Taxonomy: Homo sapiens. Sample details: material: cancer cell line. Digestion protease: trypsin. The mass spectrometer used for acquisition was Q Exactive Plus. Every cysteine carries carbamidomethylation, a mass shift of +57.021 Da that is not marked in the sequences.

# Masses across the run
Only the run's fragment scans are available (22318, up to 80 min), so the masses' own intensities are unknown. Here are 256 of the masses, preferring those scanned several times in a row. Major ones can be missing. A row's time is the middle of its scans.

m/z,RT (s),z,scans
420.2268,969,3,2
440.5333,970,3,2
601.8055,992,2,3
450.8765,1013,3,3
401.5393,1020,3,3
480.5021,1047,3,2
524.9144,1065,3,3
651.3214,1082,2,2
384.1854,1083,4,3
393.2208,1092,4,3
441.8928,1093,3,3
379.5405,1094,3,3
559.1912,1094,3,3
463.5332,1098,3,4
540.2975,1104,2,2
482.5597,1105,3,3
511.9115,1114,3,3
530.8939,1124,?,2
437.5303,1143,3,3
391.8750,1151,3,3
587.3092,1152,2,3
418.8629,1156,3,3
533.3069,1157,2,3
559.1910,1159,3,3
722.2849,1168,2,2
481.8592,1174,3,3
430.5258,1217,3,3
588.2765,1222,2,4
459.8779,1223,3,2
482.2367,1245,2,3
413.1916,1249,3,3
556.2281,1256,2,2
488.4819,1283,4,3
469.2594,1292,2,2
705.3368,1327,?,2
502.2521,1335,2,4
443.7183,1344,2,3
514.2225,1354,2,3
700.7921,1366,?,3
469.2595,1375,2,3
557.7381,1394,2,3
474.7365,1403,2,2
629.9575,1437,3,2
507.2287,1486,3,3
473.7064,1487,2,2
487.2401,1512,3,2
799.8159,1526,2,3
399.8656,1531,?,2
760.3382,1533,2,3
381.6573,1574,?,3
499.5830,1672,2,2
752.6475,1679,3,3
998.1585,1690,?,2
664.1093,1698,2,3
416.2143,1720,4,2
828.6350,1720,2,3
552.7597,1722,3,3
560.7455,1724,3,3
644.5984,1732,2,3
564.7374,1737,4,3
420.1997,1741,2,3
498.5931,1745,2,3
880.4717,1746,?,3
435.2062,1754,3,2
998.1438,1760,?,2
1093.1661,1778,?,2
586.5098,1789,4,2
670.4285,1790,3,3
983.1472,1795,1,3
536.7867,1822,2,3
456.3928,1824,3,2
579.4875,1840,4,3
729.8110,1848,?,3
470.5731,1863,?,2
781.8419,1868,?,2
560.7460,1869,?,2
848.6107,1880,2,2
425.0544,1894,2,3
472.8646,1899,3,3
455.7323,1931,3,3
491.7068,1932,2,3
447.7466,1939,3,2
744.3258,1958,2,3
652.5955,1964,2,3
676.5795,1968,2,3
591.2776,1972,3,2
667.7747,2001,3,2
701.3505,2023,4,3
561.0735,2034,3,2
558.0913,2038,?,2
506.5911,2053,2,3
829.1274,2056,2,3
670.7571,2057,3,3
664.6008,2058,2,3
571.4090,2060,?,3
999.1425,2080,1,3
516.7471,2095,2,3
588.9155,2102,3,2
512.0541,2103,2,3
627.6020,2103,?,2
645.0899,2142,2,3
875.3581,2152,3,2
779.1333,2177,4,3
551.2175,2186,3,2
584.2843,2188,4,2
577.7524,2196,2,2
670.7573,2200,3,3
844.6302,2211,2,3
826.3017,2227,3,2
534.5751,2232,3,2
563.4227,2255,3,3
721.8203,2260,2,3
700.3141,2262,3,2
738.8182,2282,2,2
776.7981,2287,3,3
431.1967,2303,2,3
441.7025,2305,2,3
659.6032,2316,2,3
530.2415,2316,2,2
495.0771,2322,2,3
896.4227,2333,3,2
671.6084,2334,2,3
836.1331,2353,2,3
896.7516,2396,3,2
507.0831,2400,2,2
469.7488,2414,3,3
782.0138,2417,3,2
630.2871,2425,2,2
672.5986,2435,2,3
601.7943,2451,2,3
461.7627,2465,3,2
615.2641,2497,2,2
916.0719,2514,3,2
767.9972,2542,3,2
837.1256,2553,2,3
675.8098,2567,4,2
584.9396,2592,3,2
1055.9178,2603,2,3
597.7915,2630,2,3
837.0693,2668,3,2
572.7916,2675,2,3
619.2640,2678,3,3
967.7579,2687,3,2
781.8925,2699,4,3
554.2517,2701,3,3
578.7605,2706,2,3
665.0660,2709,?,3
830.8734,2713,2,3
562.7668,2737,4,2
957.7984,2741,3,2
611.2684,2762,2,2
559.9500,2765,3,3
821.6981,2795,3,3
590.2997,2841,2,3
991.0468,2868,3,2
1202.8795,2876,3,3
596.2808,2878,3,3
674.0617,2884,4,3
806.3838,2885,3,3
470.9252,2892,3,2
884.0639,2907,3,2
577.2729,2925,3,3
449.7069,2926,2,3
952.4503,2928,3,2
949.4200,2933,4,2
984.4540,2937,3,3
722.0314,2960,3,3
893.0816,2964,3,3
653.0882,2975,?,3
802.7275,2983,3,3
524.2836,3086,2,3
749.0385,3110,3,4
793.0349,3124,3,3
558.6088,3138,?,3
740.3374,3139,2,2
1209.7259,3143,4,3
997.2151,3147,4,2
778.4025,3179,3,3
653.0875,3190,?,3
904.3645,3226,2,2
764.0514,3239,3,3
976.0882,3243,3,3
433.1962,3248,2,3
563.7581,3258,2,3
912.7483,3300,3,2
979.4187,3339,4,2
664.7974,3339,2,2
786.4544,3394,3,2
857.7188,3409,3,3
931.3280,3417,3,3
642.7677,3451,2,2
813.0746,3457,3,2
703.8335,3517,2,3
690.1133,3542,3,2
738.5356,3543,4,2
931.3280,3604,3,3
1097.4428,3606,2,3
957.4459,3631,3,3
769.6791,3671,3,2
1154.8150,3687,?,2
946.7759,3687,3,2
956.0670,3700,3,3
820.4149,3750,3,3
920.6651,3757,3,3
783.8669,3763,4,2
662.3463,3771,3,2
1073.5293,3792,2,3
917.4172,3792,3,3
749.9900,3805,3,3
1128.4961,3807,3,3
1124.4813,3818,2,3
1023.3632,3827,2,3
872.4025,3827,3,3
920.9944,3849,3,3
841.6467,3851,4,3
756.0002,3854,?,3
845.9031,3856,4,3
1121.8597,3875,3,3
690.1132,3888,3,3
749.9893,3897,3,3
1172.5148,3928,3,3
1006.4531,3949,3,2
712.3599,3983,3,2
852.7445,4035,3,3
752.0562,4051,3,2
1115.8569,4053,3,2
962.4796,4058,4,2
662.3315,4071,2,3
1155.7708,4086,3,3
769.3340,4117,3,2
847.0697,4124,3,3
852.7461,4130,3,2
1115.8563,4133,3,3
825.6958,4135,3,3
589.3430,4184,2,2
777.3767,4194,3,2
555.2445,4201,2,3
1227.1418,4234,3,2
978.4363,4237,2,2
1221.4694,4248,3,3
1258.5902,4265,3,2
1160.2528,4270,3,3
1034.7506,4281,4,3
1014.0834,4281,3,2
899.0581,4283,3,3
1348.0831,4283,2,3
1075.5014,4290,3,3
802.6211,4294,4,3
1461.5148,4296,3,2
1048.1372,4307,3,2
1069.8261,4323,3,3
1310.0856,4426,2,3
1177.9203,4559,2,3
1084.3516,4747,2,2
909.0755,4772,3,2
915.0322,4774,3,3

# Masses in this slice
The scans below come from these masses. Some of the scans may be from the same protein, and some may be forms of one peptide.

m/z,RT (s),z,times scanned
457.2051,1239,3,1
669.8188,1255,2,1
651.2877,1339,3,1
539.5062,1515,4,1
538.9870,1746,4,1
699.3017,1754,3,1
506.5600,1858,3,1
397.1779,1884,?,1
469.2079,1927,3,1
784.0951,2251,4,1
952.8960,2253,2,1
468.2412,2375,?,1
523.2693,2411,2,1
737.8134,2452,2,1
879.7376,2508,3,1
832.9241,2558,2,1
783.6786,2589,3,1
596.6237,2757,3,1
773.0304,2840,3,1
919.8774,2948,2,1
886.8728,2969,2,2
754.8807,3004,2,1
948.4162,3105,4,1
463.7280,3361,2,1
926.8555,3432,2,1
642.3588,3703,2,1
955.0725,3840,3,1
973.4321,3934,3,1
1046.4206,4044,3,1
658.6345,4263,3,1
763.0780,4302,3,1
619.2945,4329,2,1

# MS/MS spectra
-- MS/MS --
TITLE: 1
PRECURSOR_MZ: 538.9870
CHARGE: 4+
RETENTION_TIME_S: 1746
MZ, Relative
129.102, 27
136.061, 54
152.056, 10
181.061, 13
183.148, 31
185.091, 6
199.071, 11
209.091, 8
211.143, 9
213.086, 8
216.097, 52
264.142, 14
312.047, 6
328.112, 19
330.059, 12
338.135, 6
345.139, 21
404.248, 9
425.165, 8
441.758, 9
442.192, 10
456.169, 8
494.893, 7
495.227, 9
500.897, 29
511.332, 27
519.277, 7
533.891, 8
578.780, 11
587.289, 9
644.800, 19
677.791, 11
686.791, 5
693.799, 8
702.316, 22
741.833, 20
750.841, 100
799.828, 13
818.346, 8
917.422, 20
Call: SQEPIPDDQKVS[Phospho]DDDKEK (almost certain, 99%)
From: Protein LYRIC (MTDH, Q86UE4)
Interpreted peaks: y(13)-H3PO4++ (750.84); b(2)+ (216.10); int(PI-CO) (183.15); y(1)-H2O+ (129.10); y(12)-H3PO4++ (702.32); b(3)+ (345.14); y(8)-H3PO4+ (917.42); b(3)-NH3+ (328.11); y(11)-H3PO4++ (644.80); y(13)++ (799.83); b(2)-NH3+ (199.07); b(4)+ (442.19); int(PI) (211.14); y(10)-H3PO4++ (587.29); y(3)+ (404.25); b(4)-NH3+ (425.17); int(PDDQ) (456.17); y(7)-H3PO4+ (818.35); y(11)++ (693.80); int(PD) (213.09); y(4)+ (519.28); int(PD-CO) (185.09)

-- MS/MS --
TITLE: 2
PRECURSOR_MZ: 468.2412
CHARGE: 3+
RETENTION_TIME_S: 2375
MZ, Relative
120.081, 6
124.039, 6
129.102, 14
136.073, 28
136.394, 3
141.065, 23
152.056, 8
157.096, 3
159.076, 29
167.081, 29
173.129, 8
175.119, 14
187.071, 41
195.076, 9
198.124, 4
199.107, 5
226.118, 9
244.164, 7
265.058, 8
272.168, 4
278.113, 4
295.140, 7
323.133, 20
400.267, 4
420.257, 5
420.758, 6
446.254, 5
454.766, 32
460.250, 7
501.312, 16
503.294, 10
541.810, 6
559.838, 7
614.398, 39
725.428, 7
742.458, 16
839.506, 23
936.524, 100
Call: GEIPS[Phospho]PQLTRPK (almost certain, 99%)
From: Isoform 6 of Ankyrin repeat and KH domain-containing protein 1 (ANKHD1, Q8IWZ3-6)
Interpreted peaks: b(2)+ (187.07); y(5)+ (614.40); y(8)-H3PO4++ (454.77); a(2)+ (159.08); y(7)+ (839.51); y(6)+ (742.46); y(4)+ (501.31); y(1)-H2O+ (129.10); y(9)-H3PO4++ (503.29); int(PQ) (226.12); int(PS[Phospho]) (265.06); y(2)+ (244.16); y(6)-NH3+ (725.43); y(10)-H3PO4++ (559.84); y(7)++ (420.26); y(3)+ (400.27); int(PQ-CO) (198.12)

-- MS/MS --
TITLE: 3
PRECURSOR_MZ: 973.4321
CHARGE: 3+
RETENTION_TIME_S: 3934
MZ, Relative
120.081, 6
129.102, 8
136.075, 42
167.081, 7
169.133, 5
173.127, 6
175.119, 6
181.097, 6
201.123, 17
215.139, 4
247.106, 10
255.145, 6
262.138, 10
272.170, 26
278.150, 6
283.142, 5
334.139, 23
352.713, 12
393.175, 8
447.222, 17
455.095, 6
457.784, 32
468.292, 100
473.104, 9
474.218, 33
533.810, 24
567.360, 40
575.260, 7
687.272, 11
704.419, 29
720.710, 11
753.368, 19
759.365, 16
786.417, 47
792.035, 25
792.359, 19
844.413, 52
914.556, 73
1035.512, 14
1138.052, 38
Call: ISYT[Phospho]PPES[Phospho]PVPSYAS[Phospho]STPLHVPVPR (less likely, 20%); else ISYT[Phospho]PPES[Phospho]PVPSYASST[Phospho]PLHVPVPR (less likely, 20%); else ISYT[Phospho]PPES[Phospho]PVPSY[Phospho]ASSTPLHVPVPR (less likely, 20%); else ISYT[Phospho]PPES[Phospho]PVPSYASS[Phospho]TPLHVPVPR (less likely, 10%)
From: Transcription factor ETV6 (ETV6, P41212), if the peptide is right
Interpreted peaks (top candidate): y(4)+ (468.29); y(8)+ (914.56); y(15)++ (844.41); immonium Y (136.08); y(5)+ (567.36); y(8)++ (457.78); y(6)+ (704.42); y(2)+ (272.17); b(2)+ (201.12); b(4)-H3PO4+ (447.22); y(6)++ (352.71); int(PPES[Phospho]PV) (687.27); y(1)+ (175.12); y(2)-NH3+ (255.15); a(2)+ (173.13)

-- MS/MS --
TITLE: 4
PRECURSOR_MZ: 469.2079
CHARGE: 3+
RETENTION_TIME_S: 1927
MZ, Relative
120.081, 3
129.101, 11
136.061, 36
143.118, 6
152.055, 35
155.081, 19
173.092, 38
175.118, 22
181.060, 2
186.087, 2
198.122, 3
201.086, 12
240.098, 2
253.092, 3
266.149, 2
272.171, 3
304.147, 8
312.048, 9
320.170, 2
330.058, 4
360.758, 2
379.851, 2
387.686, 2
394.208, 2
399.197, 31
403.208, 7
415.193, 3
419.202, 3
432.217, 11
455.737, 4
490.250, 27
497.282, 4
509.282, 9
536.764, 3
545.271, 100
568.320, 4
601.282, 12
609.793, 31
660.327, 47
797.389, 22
Call: AEQS[Phospho]LHDLQER (almost certain, 99%)
From: Stromal interaction molecule 1 (STIM1, Q13586)
Interpreted peaks: y(5)+ (660.33); a(2)+ (173.09); y(6)++ (399.20); y(8)-H3PO4++ (490.25); y(1)+ (175.12); y(6)+ (797.39); b(2)+ (201.09); y(3)+ (432.22); y(7)++ (455.74); y(3)-NH3+ (415.19)

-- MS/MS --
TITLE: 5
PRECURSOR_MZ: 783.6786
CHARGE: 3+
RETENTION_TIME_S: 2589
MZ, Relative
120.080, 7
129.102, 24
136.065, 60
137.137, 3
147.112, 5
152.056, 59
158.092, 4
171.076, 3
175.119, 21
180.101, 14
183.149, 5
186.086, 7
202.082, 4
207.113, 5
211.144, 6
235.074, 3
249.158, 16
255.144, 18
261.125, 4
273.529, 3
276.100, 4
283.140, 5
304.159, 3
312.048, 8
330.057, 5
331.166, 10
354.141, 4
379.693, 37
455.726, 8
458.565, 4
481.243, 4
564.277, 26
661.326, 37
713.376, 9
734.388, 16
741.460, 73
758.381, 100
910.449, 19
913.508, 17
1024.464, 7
Call: YLSM[Oxidation]SQGAVANANST[Phospho]PPPYER (about even, 45%); else YLSM[Oxidation]SQGAVANANS[Phospho]TPPPYER (about even, 45%)
From: RNA-binding protein 14 (RBM14, Q96PK6)
Interpreted peaks (top candidate): y(6)+ (758.38); y(5)+ (661.33); y(6)++ (379.69); y(4)+ (564.28); y(1)+ (175.12); a(2)+ (249.16); y(5)++ (331.17); b(10)+ (1024.46); y(1)-NH3+ (158.09); y(2)+ (304.16)

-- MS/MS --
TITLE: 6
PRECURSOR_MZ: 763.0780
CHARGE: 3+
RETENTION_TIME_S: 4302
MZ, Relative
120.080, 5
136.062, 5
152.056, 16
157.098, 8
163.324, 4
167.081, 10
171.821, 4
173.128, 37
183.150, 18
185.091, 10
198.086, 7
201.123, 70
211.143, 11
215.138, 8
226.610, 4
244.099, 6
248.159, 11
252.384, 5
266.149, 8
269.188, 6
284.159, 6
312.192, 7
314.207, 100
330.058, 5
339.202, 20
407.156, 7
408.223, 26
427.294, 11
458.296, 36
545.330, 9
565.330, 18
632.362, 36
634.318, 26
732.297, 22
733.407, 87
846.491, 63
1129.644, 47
Call: SLLLPIQS[Phospho]PEPSVITSSPLTK (almost certain, 99%)
From: mRNA-decapping enzyme 1B (DCP1B, Q8IZD4)
Interpreted peaks: b(3)+ (314.21); y(7)+ (733.41); b(2)+ (201.12); y(8)+ (846.49); y(11)+ (1129.64); a(2)+ (173.13); y(6)+ (632.36); y(4)+ (458.30); int(PIQS[Phospho]PE) (732.30); int(PIQ) (339.20); int(LP-CO) (183.15); y(11)++ (565.33); y(2)+ (248.16); int(LP) (211.14); b(4)+ (427.29); int(PS) (185.09); int(PS-H2O) (167.08); y(5)+ (545.33); int(PSV-H2O) (266.15); int(IT) (215.14); int(PS-CO) (157.10); int(PLT) (312.19); int(PSV) (284.16)

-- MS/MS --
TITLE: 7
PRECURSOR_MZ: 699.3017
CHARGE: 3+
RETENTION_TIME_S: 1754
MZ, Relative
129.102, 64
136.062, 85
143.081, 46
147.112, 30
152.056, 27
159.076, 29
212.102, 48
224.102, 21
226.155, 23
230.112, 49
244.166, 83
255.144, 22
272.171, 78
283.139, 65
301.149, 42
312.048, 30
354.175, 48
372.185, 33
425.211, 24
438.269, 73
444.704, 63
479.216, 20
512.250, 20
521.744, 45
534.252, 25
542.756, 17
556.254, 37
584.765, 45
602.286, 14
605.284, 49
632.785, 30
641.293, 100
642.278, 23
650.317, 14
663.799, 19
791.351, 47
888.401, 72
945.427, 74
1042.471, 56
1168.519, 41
Call: AASAAAASAASGS[Phospho]PGPGEGSAGGEK (highly likely, 95%)
From: Transcription intermediary factor 1-beta (TRIM28, Q13263)
Interpreted peaks: y(11)+ (945.43); y(10)+ (888.40); b(4)-H2O+ (283.14); y(1)-H2O+ (129.10); y(10)++ (444.70); y(12)+ (1042.47); b(3)+ (230.11); y(7)+ (605.28); b(3)-H2O+ (212.10); b(5)-H2O+ (354.18); y(9)+ (791.35); b(2)+ (143.08); y(14)-H3PO4++ (584.77); y(12)++ (521.74); b(4)+ (301.15); y(14)-H3PO4+ (1168.52); y(13)-H3PO4++ (556.25); b(5)+ (372.19); y(1)+ (147.11); int(AS) (159.08); b(6)-H2O+ (425.21); y(16)-H3PO4++ (663.80)

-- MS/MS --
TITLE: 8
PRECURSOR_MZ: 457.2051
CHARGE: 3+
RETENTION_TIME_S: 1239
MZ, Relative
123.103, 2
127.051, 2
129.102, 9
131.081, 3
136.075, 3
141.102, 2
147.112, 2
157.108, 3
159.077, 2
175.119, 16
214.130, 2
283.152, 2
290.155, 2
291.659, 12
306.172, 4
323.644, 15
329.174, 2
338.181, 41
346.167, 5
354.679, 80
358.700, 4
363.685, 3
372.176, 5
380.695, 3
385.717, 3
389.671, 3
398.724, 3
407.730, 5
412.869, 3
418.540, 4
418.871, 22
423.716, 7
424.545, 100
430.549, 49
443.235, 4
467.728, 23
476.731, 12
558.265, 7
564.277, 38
Call: RGPDRGS[Phospho]PEYR (almost certain, 98%)
From: CCAAT/enhancer-binding protein delta (CEBPD, P49716)
Interpreted peaks: precursor-H3PO4+++ (424.55); b(7)-H3PO4++ (354.68); y(2)+ (338.18); y(4)+ (564.28); b(9)-H3PO4++ (467.73); y(1)+ (175.12); b(5)++ (291.66); y(7)-H3PO4++ (423.72); y(10)-H3PO4++ (558.27); y(1)-H2O+ (157.11); immonium Y (136.08); b(2)+ (214.13)

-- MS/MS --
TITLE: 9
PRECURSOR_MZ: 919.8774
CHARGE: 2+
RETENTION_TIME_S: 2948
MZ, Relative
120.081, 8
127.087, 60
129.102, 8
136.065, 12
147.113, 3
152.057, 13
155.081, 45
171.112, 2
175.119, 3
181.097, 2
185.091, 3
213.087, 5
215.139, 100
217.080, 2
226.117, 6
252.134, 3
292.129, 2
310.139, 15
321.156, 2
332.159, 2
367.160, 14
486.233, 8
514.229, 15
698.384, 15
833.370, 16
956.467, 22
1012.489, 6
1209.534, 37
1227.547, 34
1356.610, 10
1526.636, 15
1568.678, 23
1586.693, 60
Call: GPPDFSS[Phospho]DEEREPTPV (about even, 45%); else GPPDFS[Phospho]SDEEREPTPV (about even, 45%)
From: Lamina-associated polypeptide 2, isoforms beta/gamma (TMPO, P42167)
Interpreted peaks (top candidate): y(2)+ (215.14); a(2)+ (127.09); y(14)-H3PO4+ (1586.69); b(2)+ (155.08); y(11)-H3PO4+ (1227.55); y(8)+ (956.47); int(PPD) (310.14); y(6)+ (698.38); b(5)+ (514.23); b(14)-H3PO4+ (1526.64); b(4)+ (367.16); immonium F (120.08); a(5)+ (486.23); int(PD) (213.09); int(PD-CO) (185.09); b(3)+ (252.13)

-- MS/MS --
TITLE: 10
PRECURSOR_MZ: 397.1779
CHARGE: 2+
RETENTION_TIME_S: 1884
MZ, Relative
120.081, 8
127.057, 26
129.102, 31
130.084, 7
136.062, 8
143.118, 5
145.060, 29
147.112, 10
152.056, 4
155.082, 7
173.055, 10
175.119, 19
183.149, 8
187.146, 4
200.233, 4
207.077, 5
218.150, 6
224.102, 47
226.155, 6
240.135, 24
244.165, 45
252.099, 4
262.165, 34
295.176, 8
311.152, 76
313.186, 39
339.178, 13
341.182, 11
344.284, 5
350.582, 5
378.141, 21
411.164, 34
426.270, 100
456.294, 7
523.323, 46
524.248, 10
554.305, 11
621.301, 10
Call: DGPIS[Phospho]PK (almost certain, 99%)
From: PH-interacting protein (PHIP, Q8WWQ0)
Interpreted peaks: y(4)-H3PO4+ (426.27); y(5)++ (311.15); y(5)-H3PO4+ (523.32); y(2)+ (244.17); y(3)-H3PO4+ (313.19); y(3)+ (411.16); y(5)-H3PO4++ (262.17); y(1)-H2O+ (129.10); a(2)+ (145.06); int(PIS[Phospho]) (378.14); y(5)+ (621.30); b(2)+ (173.06); y(4)+ (524.25); y(1)+ (147.11); int(GP) (155.08); y(1)-NH3+ (130.08); y(2)-H2O+ (226.16); b(3)-H2O+ (252.10)

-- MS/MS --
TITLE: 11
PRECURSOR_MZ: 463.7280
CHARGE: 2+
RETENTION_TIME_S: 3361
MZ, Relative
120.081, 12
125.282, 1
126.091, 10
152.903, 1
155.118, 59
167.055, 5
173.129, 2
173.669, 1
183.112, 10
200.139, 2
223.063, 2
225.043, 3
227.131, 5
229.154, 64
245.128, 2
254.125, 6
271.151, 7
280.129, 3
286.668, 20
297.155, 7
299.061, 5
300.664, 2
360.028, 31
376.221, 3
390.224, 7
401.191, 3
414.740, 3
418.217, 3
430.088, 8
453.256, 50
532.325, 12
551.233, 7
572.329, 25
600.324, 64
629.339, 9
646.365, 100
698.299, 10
Call: S[Phospho]INRFPL (almost certain, 99%)
From: XIAP-associated factor 1 (XAF1, Q6GPH4)
Interpreted peaks: y(5)+ (646.37); b(5)-H3PO4+ (600.32); y(2)+ (229.15); b(4)-H3PO4+ (453.26); y(4)+ (532.33); immonium F (120.08); b(5)+ (698.30); b(2)-H3PO4+ (183.11); y(5)-NH3+ (629.34); int(NR) (271.15); b(3)-H3PO4+ (297.16); b(4)+ (551.23); b(4)-H3PO4++ (227.13); int(NRF) (418.22); precursor-H3PO4++ (414.74); y(3)+ (376.22); b(5)-H3PO4++ (300.66); int(FP) (245.13)

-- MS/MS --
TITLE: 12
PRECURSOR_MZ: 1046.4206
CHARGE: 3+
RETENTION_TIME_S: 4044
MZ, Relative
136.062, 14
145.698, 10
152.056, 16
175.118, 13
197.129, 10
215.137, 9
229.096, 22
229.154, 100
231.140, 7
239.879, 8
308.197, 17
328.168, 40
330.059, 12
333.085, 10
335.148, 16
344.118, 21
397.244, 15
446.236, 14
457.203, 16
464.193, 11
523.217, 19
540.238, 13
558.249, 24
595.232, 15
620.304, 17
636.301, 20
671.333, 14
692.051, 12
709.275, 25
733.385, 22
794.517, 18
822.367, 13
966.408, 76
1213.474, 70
Call: SSS[Phospho]PPSLLDQLQMGCDGASCGSLNMECR (about even, 50%); else S[Phospho]SSPPSLLDQLQMGCDGASCGSLNMECR (less likely, 15%); else SS[Phospho]SPPSLLDQLQMGCDGASCGSLNMECR (less likely, 15%); else SSSPPS[Phospho]LLDQLQMGCDGASCGSLNMECR (less likely, 15%)
From: Peroxisome proliferator-activated receptor delta (PPARD, Q03181)
Interpreted peaks (top candidate): y(8)+ (966.41); y(10)+ (1213.47); y(5)+ (709.28); y(2)+ (335.15); y(4)+ (595.23); y(1)+ (175.12); y(6)+ (822.37); y(3)+ (464.19); int(GCD) (333.09)

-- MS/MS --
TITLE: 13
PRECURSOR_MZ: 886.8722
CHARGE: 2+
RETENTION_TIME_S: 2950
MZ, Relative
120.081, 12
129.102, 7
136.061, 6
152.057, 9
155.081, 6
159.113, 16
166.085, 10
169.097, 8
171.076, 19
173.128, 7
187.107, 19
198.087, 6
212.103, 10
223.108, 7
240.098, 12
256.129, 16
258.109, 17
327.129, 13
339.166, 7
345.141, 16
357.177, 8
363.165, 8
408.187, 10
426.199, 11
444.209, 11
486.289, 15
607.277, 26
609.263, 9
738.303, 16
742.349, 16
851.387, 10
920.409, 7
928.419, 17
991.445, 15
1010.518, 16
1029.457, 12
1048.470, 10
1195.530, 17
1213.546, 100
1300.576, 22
Call: VSSTSPSTGEHELS[Phospho]AGF (almost certain, 98%)
From: C-C chemokine receptor type 1 (CCR1, P32246)
Interpreted peaks: y(12)-H3PO4+ (1213.55); y(12)-H3PO4++ (607.28); y(13)-H3PO4+ (1300.58); b(2)+ (187.11); y(9)-H3PO4+ (928.42); b(3)-H2O+ (256.13); y(7)-H3PO4+ (742.35); a(2)+ (159.11); y(10)-H3PO4+ (1029.46); immonium F (120.08); b(5)-H2O+ (444.21); y(1)+ (166.09); int(PSTGEH) (609.26); b(4)-H2O+ (357.18); b(2)-H2O+ (169.10); y(4)-H3PO4+ (363.17); y(2)+ (223.11)

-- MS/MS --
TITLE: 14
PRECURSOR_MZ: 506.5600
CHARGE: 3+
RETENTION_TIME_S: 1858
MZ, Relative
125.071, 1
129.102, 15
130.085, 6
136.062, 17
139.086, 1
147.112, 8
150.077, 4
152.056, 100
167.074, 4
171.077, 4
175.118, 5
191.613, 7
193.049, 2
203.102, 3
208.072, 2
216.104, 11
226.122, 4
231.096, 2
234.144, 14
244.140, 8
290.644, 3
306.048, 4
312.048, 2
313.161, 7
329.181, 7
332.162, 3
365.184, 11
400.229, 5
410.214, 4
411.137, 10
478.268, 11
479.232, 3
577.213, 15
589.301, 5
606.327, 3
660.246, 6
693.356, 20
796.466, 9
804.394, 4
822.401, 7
Call: SRS[Phospho]PSTESQLMSK (highly likely, 95%)
From: Beta-adducin (ADD2, P35612)
Interpreted peaks: y(6)+ (693.36); y(1)-H2O+ (129.10); b(5)-H2O+ (577.21); y(2)+ (234.14); y(4)+ (478.27); y(3)+ (365.18); b(3)+ (411.14); y(1)+ (147.11); b(2)+ (244.14); b(3)-H3PO4+ (313.16); int(SQL) (329.18); y(7)+ (822.40); y(1)-NH3+ (130.09); y(5)-NH3+ (589.30); b(4)-H3PO4+ (410.21); y(7)-H2O+ (804.39); int(LMS) (332.16); y(5)+ (606.33)

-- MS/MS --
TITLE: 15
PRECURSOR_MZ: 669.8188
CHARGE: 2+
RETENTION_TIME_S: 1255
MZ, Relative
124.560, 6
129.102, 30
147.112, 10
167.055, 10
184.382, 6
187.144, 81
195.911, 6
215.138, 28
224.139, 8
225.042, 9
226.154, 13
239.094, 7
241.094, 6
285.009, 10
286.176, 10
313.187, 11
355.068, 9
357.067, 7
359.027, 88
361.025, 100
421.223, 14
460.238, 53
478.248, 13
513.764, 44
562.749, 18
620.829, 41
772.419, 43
Call: TIANS[Phospho]PSKPSEK (almost certain, 99%)
From: Serum response factor-binding protein 1 (SRFBP1, Q8NEF9)
Interpreted peaks: a(2)+ (187.14); y(4)+ (460.24); y(10)-H3PO4++ (513.76); y(7)+ (772.42); precursor-H3PO4++ (620.83); y(1)-H2O+ (129.10); b(2)+ (215.14); y(10)++ (562.75); y(8)-H3PO4++ (421.22); int(KP) (226.15); y(9)-H3PO4++ (478.25); int(PSK) (313.19); y(1)+ (147.11); b(3)+ (286.18)

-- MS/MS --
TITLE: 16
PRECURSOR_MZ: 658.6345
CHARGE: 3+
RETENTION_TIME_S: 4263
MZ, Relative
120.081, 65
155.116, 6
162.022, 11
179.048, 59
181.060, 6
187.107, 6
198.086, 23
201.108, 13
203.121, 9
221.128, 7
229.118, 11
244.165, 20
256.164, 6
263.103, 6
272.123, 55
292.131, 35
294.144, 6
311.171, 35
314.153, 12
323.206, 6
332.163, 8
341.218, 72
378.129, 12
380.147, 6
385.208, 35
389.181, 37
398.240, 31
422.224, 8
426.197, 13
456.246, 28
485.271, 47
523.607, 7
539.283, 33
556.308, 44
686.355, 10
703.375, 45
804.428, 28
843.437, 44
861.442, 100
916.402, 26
Call: S[Phospho]QLDLFDDVGTFASGPPK (almost certain, 99%)
From: ADP-ribosylation factor GTPase-activating protein 2 (ARFGAP2, Q8N6H7)
Interpreted peaks: y(9)+ (861.44); y(3)+ (341.22); immonium F (120.08); int(DVG) (272.12); y(5)+ (485.27); y(7)+ (703.38); y(9)-H2O+ (843.44); y(6)+ (556.31); b(3)-H3PO4+ (311.17); b(5)-H3PO4+ (539.28); y(4)+ (398.24); y(8)+ (804.43); b(8)-H3PO4+ (916.40); b(2)-H3PO4+ (198.09); y(2)+ (244.17); b(4)-H3PO4+ (426.20); int(FDD) (378.13); int(LD) (229.12); b(6)-H3PO4+ (686.36); y(9)-H2O++ (422.22); y(3)-H2O+ (323.21); int(FD) (263.10)

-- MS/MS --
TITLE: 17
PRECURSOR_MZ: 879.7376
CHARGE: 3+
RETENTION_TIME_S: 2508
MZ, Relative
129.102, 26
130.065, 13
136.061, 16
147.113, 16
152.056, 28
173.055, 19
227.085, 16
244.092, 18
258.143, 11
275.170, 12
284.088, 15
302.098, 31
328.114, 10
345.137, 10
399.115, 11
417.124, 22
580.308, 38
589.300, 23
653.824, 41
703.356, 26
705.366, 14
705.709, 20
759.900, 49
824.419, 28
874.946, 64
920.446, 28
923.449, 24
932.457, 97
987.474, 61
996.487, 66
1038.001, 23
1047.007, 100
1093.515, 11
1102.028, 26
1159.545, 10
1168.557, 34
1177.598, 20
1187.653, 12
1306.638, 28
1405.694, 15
Call: DGEDQTQDTELVETRPAGDGTFQK (almost certain, 99%)
From: HLA class I histocompatibility antigen, A alpha chain (HLA-A, P04439) (or a close relative)
Interpreted peaks: y(19)++ (1047.01); y(17)++ (932.46); y(18)++ (996.49); y(16)++ (874.95); y(18)-H2O++ (987.47); y(14)++ (759.90); y(12)++ (653.82); y(5)+ (580.31); y(21)++ (1168.56); b(3)+ (302.10); y(15)++ (824.42); y(9)+ (920.45); y(12)+ (1306.64); y(1)-H2O+ (129.10); y(13)++ (703.36); y(20)-H2O++ (1102.03); y(17)-H2O++ (923.45); y(19)-H2O++ (1038.00); y(11)++ (589.30); b(4)+ (417.12); y(11)+ (1177.60); b(2)+ (173.06); int(DQ) (244.09); y(1)+ (147.11); y(13)+ (1405.69); b(3)-H2O+ (284.09); y(2)+ (275.17); y(2)-NH3+ (258.14); b(4)-H2O+ (399.12); y(21)-H2O++ (1159.55); int(DQT) (345.14)

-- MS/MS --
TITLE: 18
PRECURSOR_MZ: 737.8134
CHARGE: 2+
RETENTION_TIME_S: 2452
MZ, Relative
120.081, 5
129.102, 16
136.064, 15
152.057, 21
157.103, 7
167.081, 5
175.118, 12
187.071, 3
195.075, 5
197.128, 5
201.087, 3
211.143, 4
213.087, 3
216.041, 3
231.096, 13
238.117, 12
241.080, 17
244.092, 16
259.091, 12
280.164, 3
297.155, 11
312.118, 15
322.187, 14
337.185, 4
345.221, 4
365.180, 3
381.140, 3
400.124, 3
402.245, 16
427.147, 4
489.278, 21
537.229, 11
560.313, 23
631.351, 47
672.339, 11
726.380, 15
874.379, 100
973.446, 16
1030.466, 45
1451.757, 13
Call: EEADGVY[Phospho]AASGGLR (almost certain, 99%)
From: Tyrosine-protein kinase Fes/Fps (FES, P07332)
Interpreted peaks: y(8)+ (874.38); y(7)+ (631.35); y(10)+ (1030.47); y(6)+ (560.31); y(5)+ (489.28); b(2)-H2O+ (241.08); y(9)+ (973.45); int(ADG) (244.09); y(4)+ (402.25); b(3)-H2O+ (312.12); a(2)+ (231.10); y(1)+ (175.12); b(2)+ (259.09); y(3)+ (345.22); b(4)-H2O+ (427.15); int(EA) (201.09); int(AD) (187.07); immonium Y(ph) (216.04); int(GVY[Phospho]) (400.12)

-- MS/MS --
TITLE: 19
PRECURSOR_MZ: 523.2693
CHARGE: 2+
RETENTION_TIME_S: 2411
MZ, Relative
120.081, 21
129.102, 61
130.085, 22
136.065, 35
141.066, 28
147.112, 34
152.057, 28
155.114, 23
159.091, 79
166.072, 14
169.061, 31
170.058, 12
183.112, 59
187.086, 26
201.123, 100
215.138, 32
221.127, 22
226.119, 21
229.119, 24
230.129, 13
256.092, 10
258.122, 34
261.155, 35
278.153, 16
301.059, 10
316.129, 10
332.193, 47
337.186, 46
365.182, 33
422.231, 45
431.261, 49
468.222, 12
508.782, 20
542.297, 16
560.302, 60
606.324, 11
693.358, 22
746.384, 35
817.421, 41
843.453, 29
Call: EVAWEVANK (almost certain, 99%)
From: Glycogen [starch] synthase, muscle (GYS1, P13807)
Interpreted peaks: a(2)+ (201.12); immonium W (159.09); y(1)-H2O+ (129.10); y(5)+ (560.30); y(4)+ (431.26); y(3)+ (332.19); y(7)+ (817.42); y(2)+ (261.16); y(6)+ (746.38); y(1)+ (147.11); int(AW) (258.12); y(6)-NH3++ (365.18); b(2)+ (229.12); y(1)-NH3+ (130.09); y(5)-H2O+ (542.30); int(AW-CO) (230.13); b(4)-H2O+ (468.22); int(WE) (316.13)

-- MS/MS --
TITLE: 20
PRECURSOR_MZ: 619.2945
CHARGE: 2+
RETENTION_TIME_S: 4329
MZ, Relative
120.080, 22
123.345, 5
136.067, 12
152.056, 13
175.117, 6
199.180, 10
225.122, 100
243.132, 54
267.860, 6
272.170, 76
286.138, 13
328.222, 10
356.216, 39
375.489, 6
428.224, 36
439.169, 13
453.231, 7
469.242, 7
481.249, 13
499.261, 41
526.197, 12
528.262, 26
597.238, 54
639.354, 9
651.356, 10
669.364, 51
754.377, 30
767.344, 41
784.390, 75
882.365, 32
Call: [Acetyl]-SLLDGLASS[Phospho]PR (almost certain, 98%)
From: Transforming growth factor beta regulator 1 (TBRG1, Q3YBR2)
Interpreted peaks: b(2)-H2O+ (225.12); y(2)+ (272.17); y(8)-H3PO4+ (784.39); y(5)+ (597.24); b(2)+ (243.13); y(7)-H3PO4+ (669.36); y(7)+ (767.34); y(5)-H3PO4+ (499.26); b(3)+ (356.22); y(4)-H3PO4+ (428.22); y(8)+ (882.37); b(5)+ (528.26); int(LDG) (286.14); y(3)+ (439.17); y(4)+ (526.20); a(3)+ (328.22); b(4)-H2O+ (453.23); y(1)+ (175.12)

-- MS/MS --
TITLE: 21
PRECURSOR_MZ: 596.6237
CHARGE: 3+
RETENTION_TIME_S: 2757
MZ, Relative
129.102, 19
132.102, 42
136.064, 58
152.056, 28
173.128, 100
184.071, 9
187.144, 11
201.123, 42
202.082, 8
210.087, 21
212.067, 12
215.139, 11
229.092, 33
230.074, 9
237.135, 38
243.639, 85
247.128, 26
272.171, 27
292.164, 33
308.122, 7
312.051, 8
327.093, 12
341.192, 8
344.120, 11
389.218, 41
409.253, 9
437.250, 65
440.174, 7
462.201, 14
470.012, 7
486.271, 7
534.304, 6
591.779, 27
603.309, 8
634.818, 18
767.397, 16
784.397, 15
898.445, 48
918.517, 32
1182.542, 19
Call: SIVHPSYNSNTLNNDI (highly likely, 90%)
From: Serine protease 1 (PRSS1, P00760, Bos taurus), a common contaminant
Interpreted peaks: a(2)+ (173.13); b(4)+ (437.25); b(8)+ (898.45); y(1)+ (132.10); b(2)+ (201.12); b(11)-H2O++ (591.78); y(2)+ (247.13); b(11)-H2O+ (1182.54); b(7)+ (784.40); int(PSYN) (462.20); int(NND) (344.12); a(4)+ (409.25); b(5)+ (534.30)

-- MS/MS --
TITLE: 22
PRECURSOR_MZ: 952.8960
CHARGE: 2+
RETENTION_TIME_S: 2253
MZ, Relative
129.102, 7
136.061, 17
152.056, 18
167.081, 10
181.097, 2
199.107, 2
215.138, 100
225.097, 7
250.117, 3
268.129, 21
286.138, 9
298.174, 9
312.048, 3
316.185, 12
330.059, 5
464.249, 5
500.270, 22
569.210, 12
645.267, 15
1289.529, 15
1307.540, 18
Call: SHMSGS[Phospho]PGPGGSNTAPSTPV (about even, 60%); else SHMS[Phospho]GSPGPGGSNTAPSTPV (less likely, 10%); else SHMSGSPGPGGS[Phospho]NTAPSTPV (less likely, 10%)
From: Extended synaptotagmin-2 (ESYT2, A0FGR8)
Interpreted peaks (top candidate): y(2)+ (215.14); y(5)+ (500.27); int(PST-H2O) (268.13); b(15)-H3PO4+ (1307.54); y(3)+ (316.19); b(6)-H3PO4+ (569.21); int(PST) (286.14); y(3)-H2O+ (298.17); b(2)+ (225.10); int(TP-H2O) (181.10); int(TP) (199.11)

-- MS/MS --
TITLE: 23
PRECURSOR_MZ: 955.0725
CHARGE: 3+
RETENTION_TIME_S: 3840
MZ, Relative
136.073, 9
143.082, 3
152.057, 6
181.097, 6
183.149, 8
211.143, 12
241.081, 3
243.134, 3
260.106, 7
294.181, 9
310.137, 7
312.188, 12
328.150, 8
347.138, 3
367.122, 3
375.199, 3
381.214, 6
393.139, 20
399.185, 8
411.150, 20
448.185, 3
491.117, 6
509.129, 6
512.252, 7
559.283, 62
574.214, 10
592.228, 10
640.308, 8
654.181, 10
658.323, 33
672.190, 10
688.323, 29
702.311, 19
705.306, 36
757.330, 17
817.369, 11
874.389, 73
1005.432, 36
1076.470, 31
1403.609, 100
Call: EES[Phospho]TYLPLTSMQPTEAMGEEPSRAE (more likely than not, 65%); else EEST[Phospho]YLPLTSMQPTEAMGEEPSRAE (less likely, 20%)
From: Intercellular adhesion molecule 3 (ICAM3, P32942)
Interpreted peaks (top candidate): y(13)+ (1403.61); y(8)+ (874.39); y(5)+ (559.28); y(9)+ (1005.43); b(6)-H3PO4+ (705.31); int(PLTSMQ) (658.32); y(10)+ (1076.47); y(6)+ (688.32); y(13)++ (702.31); y(14)-H2O++ (757.33); int(LP) (211.14); y(7)+ (817.37); b(5)-H2O+ (672.19); b(5)-H3PO4+ (592.23); int(PTEA) (399.19); int(LP-CO) (183.15); int(PTE) (328.15); int(MQ) (260.11); b(4)-H2O+ (509.13); int(TSMQ) (448.19); b(2)-H2O+ (241.08); y(3)+ (375.20); int(SMQ) (347.14)

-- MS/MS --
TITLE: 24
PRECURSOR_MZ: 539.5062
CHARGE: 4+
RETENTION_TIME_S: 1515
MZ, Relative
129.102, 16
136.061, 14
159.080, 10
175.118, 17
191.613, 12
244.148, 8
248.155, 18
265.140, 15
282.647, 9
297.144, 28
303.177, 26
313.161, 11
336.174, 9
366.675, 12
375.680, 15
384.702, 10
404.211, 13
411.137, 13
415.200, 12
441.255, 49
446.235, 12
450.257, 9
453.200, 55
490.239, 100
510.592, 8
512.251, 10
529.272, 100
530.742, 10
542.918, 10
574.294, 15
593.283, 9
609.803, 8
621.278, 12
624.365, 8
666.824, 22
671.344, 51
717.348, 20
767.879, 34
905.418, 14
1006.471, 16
Call: SRS[Phospho]PITTNHRPSPDPEQR (more likely than not, 70%); else S[Phospho]RSPITTNHRPSPDPEQR (less likely, 20%)
From: Transcription factor ETV6 (ETV6, P41212)
Interpreted peaks (top candidate): y(4)+ (529.27); y(13)++ (767.88); y(2)+ (303.18); y(11)++ (666.82); y(12)++ (717.35); y(1)+ (175.12); y(4)++ (265.14); b(3)+ (411.14); b(5)+ (621.28); y(3)-NH3+ (415.20); b(3)-H3PO4+ (313.16); y(13)+++ (512.25); b(14)+++ (542.92); a(5)+ (593.28); y(10)++ (609.80)

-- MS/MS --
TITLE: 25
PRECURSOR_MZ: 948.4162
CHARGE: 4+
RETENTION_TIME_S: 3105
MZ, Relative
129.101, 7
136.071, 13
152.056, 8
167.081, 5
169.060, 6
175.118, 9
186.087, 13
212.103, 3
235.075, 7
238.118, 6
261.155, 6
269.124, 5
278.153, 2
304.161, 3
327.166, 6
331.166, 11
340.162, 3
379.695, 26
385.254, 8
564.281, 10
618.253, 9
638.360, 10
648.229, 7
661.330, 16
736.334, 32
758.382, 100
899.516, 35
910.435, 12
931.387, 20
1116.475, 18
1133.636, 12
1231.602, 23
Call: GQPGNAYDGAGQPSAAYLSM[Oxidation]SQGAVANANST[Phospho]PPPYER (about even, 40%); else GQPGNAYDGAGQPSAAYLSM[Oxidation]SQGAVANANS[Phospho]TPPPYER (less likely, 25%); else GQPGNAYDGAGQPSAAY[Phospho]LSM[Oxidation]SQGAVANANSTPPPYER (less likely, 5%)
From: RNA-binding protein 14 (RBM14, Q96PK6), if the peptide is right
Interpreted peaks (top candidate): y(6)+ (758.38); y(6)++ (379.70); b(10)+ (931.39); b(12)+ (1116.48); y(5)+ (661.33); b(2)+ (186.09); y(5)++ (331.17); y(4)+ (564.28); int(PGNAYD) (618.25); y(1)+ (175.12); int(SM[Oxidation]) (235.08); int(PSAA) (327.17); b(2)-NH3+ (169.06); int(PGN) (269.12); b(4)+ (340.16); y(2)+ (304.16)

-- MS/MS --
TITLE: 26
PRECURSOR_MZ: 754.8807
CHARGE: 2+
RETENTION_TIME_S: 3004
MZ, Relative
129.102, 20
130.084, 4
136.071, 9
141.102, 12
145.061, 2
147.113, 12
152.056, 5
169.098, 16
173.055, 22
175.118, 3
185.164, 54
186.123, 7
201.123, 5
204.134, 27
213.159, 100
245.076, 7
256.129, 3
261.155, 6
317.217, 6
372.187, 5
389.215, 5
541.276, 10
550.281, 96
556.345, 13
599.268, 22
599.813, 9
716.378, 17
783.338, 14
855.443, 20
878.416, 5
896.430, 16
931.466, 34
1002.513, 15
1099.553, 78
Call: LVVPASQCGS[Phospho]LIGK (almost certain, 98%)
From: Poly(rC)-binding protein 2 (PCBP2, Q15366) (or a close relative)
Interpreted peaks: b(2)+ (213.16); y(11)-H3PO4++ (550.28); y(11)-H3PO4+ (1099.55); a(2)+ (185.16); y(9)-H3PO4+ (931.47); y(2)+ (204.13); y(11)++ (599.27); y(1)-H2O+ (129.10); b(8)+ (855.44); y(7)-H3PO4+ (716.38); int(PA) (169.10); y(6)-H3PO4+ (556.35); y(1)+ (147.11); int(PA-CO) (141.10); y(12)-H3PO4++ (599.81); y(2)-H2O+ (186.12); y(3)+ (317.22); y(1)-NH3+ (130.08); int(PAS) (256.13)

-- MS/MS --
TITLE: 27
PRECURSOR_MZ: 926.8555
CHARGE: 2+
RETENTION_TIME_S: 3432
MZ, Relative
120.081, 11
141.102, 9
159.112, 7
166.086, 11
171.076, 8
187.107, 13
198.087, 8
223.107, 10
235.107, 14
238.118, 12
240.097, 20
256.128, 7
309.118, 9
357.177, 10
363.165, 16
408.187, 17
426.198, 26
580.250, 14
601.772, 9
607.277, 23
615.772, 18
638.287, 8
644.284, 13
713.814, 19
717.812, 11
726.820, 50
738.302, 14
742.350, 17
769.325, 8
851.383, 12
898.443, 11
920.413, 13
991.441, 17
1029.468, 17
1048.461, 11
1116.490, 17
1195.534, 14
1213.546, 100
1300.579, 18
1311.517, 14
Relative to scan 13, this peptide measures about 79.97 Da heavier. Recurring here: that scan's b(2)+, y(1)+ and y(2)+.
Call: VSS[Phospho]TSPSTGEHELS[Phospho]AGF (more likely than not, 80%); else VS[Phospho]STSPSTGEHELS[Phospho]AGF (less likely, 5%)
From: C-C chemokine receptor type 1 (CCR1, P32246)
Interpreted peaks (top candidate): y(12)-H3PO4+ (1213.55); y(12)-H3PO4++ (607.28); y(13)-H3PO4+ (1300.58); y(10)-H3PO4+ (1029.47); y(7)-H3PO4+ (742.35); y(11)-H3PO4+ (1116.49); y(4)-H3PO4+ (363.17); y(12)+ (1311.52); b(2)+ (187.11); y(1)+ (166.09); immonium F (120.08); b(4)-H3PO4+ (357.18); y(2)+ (223.11); b(3)-H3PO4+ (256.13); a(2)+ (159.11)

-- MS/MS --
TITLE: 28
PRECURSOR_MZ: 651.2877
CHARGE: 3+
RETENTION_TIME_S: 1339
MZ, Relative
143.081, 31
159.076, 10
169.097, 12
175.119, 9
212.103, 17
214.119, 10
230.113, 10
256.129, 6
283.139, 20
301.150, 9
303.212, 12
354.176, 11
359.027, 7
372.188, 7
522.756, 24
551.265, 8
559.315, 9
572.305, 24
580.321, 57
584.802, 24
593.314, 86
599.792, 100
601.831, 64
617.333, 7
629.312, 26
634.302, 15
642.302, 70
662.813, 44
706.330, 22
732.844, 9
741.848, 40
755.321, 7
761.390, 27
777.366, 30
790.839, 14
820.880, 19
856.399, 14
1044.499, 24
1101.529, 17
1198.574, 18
Call: AAASAASGS[Phospho]PGPGEGSAGGEKR (almost certain, 99%)
From: Transcription intermediary factor 1-beta (TRIM28, Q13263)
Interpreted peaks: y(13)++ (599.79); y(15)-H3PO4++ (662.81); y(17)-H3PO4++ (741.85); b(2)+ (143.08); y(18)-H3PO4++ (777.37); y(8)+ (761.39); y(11)++ (522.76); y(11)+ (1044.50); y(16)-H3PO4++ (706.33); b(4)-H2O+ (283.14); y(19)-H3PO4++ (820.88); y(13)+ (1198.57); y(12)+ (1101.53); int(GPG) (212.10); y(14)-H3PO4++ (634.30); y(17)++ (790.84); y(20)-H3PO4++ (856.40); y(2)+ (303.21); b(5)-H2O+ (354.18); int(AS) (159.08); int(AAS) (230.11); b(3)+ (214.12); y(1)+ (175.12); b(4)+ (301.15); y(12)++ (551.27); y(16)++ (755.32); y(6)+ (617.33); b(5)+ (372.19)

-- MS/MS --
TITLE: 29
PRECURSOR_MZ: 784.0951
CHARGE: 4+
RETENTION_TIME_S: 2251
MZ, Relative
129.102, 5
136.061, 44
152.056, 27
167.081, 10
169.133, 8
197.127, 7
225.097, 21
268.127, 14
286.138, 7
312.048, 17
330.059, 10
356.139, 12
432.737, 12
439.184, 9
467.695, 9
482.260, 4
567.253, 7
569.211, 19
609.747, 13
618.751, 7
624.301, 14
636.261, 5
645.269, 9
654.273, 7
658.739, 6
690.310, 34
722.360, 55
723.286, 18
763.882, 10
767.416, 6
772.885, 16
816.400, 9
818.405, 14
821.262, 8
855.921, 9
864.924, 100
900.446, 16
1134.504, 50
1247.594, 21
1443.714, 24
Call: SHMSGS[Phospho]PGPGGSNTAPSTPVIGGSDKPGMEEK (more likely than not, 75%); else SHMS[Phospho]GSPGPGGSNTAPSTPVIGGSDKPGMEEK (less likely, 15%)
From: Extended synaptotagmin-2 (ESYT2, A0FGR8)
Interpreted peaks (top candidate): y(17)++ (864.92); y(14)++ (722.36); y(11)+ (1134.50); y(6)+ (690.31); y(14)+ (1443.71); y(12)+ (1247.59); b(2)+ (225.10); b(6)-H3PO4+ (569.21); b(8)-H3PO4+ (723.29); y(18)++ (900.45); y(15)++ (772.89); int(PST-H2O) (268.13); y(7)+ (818.41); y(12)++ (624.30); b(3)+ (356.14); y(15)-H2O++ (763.88); b(10)-H3PO4++ (439.18); y(17)-H2O++ (855.92); y(16)++ (816.40); b(11)-H3PO4++ (467.70); b(8)+ (821.26); int(PV-CO) (169.13); int(PV) (197.13); int(PST) (286.14); b(15)-H3PO4++ (654.27); b(14)-H3PO4++ (618.75); b(14)-H2O++ (658.74); y(1)-H2O+ (129.10); int(PSTPV) (482.26)

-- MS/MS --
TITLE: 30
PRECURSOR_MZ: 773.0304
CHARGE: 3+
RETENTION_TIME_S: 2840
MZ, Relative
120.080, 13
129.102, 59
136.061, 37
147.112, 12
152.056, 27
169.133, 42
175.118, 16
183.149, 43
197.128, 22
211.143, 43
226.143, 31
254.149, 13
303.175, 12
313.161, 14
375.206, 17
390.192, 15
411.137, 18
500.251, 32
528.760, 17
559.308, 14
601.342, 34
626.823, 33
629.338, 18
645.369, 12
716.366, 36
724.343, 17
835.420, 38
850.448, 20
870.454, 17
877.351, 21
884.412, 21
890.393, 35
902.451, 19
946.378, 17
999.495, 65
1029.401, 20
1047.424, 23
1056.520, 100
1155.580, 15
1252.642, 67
Call: SRS[Phospho]PPGSGASTPVGPWDQAVQR (highly likely, 85%); else S[Phospho]RSPPGSGASTPVGPWDQAVQR (less likely, 10%)
From: Protein phosphatase Slingshot homolog 3 (SSH3, Q8TE77)
Interpreted peaks (top candidate): y(9)+ (1056.52); y(11)+ (1252.64); y(8)+ (999.50); int(PV-CO) (169.13); y(6)+ (716.37); y(5)+ (601.34); y(11)++ (626.82); y(8)++ (500.25); b(11)-H2O+ (1047.42); int(PV) (197.13); b(9)+ (877.35); y(7)+ (902.45); b(3)+ (411.14); y(9)++ (528.76); b(10)-H2O+ (946.38); y(1)+ (175.12); y(10)+ (1155.58); b(9)-H3PO4++ (390.19); b(3)-H3PO4+ (313.16); int(PVG) (254.15); y(2)+ (303.18)

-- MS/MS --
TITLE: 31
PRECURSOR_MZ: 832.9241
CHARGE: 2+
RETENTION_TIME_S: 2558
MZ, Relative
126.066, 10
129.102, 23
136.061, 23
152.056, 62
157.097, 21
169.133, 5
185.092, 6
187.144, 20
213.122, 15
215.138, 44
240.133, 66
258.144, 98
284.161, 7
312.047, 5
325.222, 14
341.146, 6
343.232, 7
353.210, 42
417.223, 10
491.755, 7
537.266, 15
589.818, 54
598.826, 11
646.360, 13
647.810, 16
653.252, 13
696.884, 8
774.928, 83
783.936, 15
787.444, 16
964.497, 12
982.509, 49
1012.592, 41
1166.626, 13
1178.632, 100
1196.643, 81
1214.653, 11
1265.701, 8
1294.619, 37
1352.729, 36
Call: GVTIPYRPKPSSS[Phospho]PV (more likely than not, 75%); else GVTIPYRPKPSS[Phospho]SPV (less likely, 20%); else GVTIPYRPKPS[Phospho]SSPV (less likely, 5%)
From: Poly(rC)-binding protein 2 (PCBP2, Q15366)
Interpreted peaks (top candidate): b(3)+ (258.14); y(11)-H3PO4+ (1196.64); b(3)-H2O+ (240.13); y(2)+ (215.14); b(9)+ (1012.59); y(11)+ (1294.62); b(13)-H3PO4+ (1352.73); a(2)+ (129.10); b(2)+ (157.10); y(11)++ (647.81); b(7)+ (787.44); precursor-H3PO4++ (783.94); y(6)+ (653.25); y(11)-H3PO4++ (598.83); int(PYR) (417.22); b(12)-H2O+ (1265.70); y(3)-H3PO4+ (284.16); int(PS) (185.09)

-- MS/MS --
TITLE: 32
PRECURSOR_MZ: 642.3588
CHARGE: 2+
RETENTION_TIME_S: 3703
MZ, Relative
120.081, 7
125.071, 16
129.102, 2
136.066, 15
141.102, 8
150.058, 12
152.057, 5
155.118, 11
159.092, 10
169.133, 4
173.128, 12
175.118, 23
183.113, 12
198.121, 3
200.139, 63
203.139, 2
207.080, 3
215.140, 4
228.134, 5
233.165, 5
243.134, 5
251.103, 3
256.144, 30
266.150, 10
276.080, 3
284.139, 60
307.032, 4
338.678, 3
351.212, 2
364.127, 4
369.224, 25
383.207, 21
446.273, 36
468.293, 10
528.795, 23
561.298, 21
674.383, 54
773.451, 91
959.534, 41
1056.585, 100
Call: NIPWVLDSAIR (almost certain, 99%)
From: Vacuolar protein sorting-associated protein 4B (VPS4B, O75351) (or a close relative)
Interpreted peaks: y(9)+ (1056.59); y(7)+ (773.45); a(2)+ (200.14); int(PW) (284.14); y(6)+ (674.38); y(8)+ (959.53); y(4)+ (446.27); int(PW-CO) (256.14); y(1)+ (175.12); y(9)++ (528.80); y(5)+ (561.30); int(PWV) (383.21); immonium W (159.09); b(2)+ (228.13)

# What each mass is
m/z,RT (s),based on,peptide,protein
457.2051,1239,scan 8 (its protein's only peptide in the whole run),RGPDRGS[Phospho]PEYR,CEBPD (rests on one peptide)
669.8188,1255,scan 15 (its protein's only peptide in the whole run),TIANS[Phospho]PSKPSEK,SRFBP1 (rests on one peptide)
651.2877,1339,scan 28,AAASAASGS[Phospho]PGPGEGSAGGEKR,TRIM28
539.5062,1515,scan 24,SRS[Phospho]PITTNHRPSPDPEQR (site uncertain),ETV6
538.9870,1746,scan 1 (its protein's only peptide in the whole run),SQEPIPDDQKVS[Phospho]DDDKEK,MTDH (rests on one peptide)
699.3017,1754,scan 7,AASAAAASAASGS[Phospho]PGPGEGSAGGEK,TRIM28
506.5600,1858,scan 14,SRS[Phospho]PSTESQLMSK,ADD2
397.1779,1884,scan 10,DGPIS[Phospho]PK,PHIP
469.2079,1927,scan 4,AEQS[Phospho]LHDLQER,STIM1
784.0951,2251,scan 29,SHMSGS[Phospho]PGPGGSNTAPSTPVIGGSDKPGMEEK (site uncertain),ESYT2
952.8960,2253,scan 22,SHMSGS[Phospho]PGPGGSNTAPSTPV (site uncertain),ESYT2
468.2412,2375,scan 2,GEIPS[Phospho]PQLTRPK,ANKHD1
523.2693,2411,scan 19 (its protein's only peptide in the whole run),EVAWEVANK,GYS1 (rests on one peptide)
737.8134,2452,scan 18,EEADGVY[Phospho]AASGGLR,FES
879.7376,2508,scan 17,DGEDQTQDTELVETRPAGDGTFQK,HLA-A (or a close relative)
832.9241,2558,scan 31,GVTIPYRPKPSSS[Phospho]PV (site uncertain),PCBP2
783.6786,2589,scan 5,YLSM[Oxidation]SQGAVANANST[Phospho]PPPYER (site uncertain),RBM14
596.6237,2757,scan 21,SIVHPSYNSNTLNNDI,"PRSS1 of Bos taurus, a contaminant"
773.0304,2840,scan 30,SRS[Phospho]PPGSGASTPVGPWDQAVQR (site uncertain),SSH3
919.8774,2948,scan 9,GPPDFSS[Phospho]DEEREPTPV (site uncertain),TMPO
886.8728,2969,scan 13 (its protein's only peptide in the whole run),VSSTSPSTGEHELS[Phospho]AGF,CCR1 (rests on one peptide)
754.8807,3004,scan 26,LVVPASQCGS[Phospho]LIGK,PCBP2 (or a close relative)
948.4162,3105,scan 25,GQPGNAYDGAGQPSAAYLSM[Oxidation]SQGAVANANST[Phospho]PPPYER (only a guess),"RBM14, if the peptide is right"
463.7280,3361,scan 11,S[Phospho]INRFPL,XAF1
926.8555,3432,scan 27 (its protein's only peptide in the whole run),VSS[Phospho]TSPSTGEHELS[Phospho]AGF (site uncertain),CCR1 (rests on one peptide)
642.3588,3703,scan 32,NIPWVLDSAIR,VPS4B (or a close relative)
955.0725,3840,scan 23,EES[Phospho]TYLPLTSMQPTEAMGEEPSRAE (site uncertain),ICAM3
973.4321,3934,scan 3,ISYT[Phospho]PPES[Phospho]PVPSYAS[Phospho]STPLHVPVPR (only a guess),"ETV6, if the peptide is right"
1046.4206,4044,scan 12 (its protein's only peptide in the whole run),SSS[Phospho]PPSLLDQLQMGCDGASCGSLNMECR (site uncertain),PPARD (rests on one peptide)
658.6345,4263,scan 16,S[Phospho]QLDLFDDVGTFASGPPK,ARFGAP2
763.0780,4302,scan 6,SLLLPIQS[Phospho]PEPSVITSSPLTK,DCP1B
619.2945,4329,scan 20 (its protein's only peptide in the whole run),[Acetyl]-SLLDGLASS[Phospho]PR,TBRG1 (rests on one peptide)

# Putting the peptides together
- Scans 7 and 28: 2 peptides of Transcription intermediary factor 1-beta (TRIM28, Q13263). These scans cover residues 7-32 of its 835 residues.
- Scans 22 and 29: 2 peptides of Extended synaptotagmin-2 (ESYT2, A0FGR8). These scans cover residues 688-719 of its 921 residues.
- Scans 26 and 31: 2 peptides of Poly(rC)-binding protein 2 (PCBP2, Q15366). These scans cover residues 102-115 and 177-191 of its 365 residues. 1 of the peptides could also come from a close relative.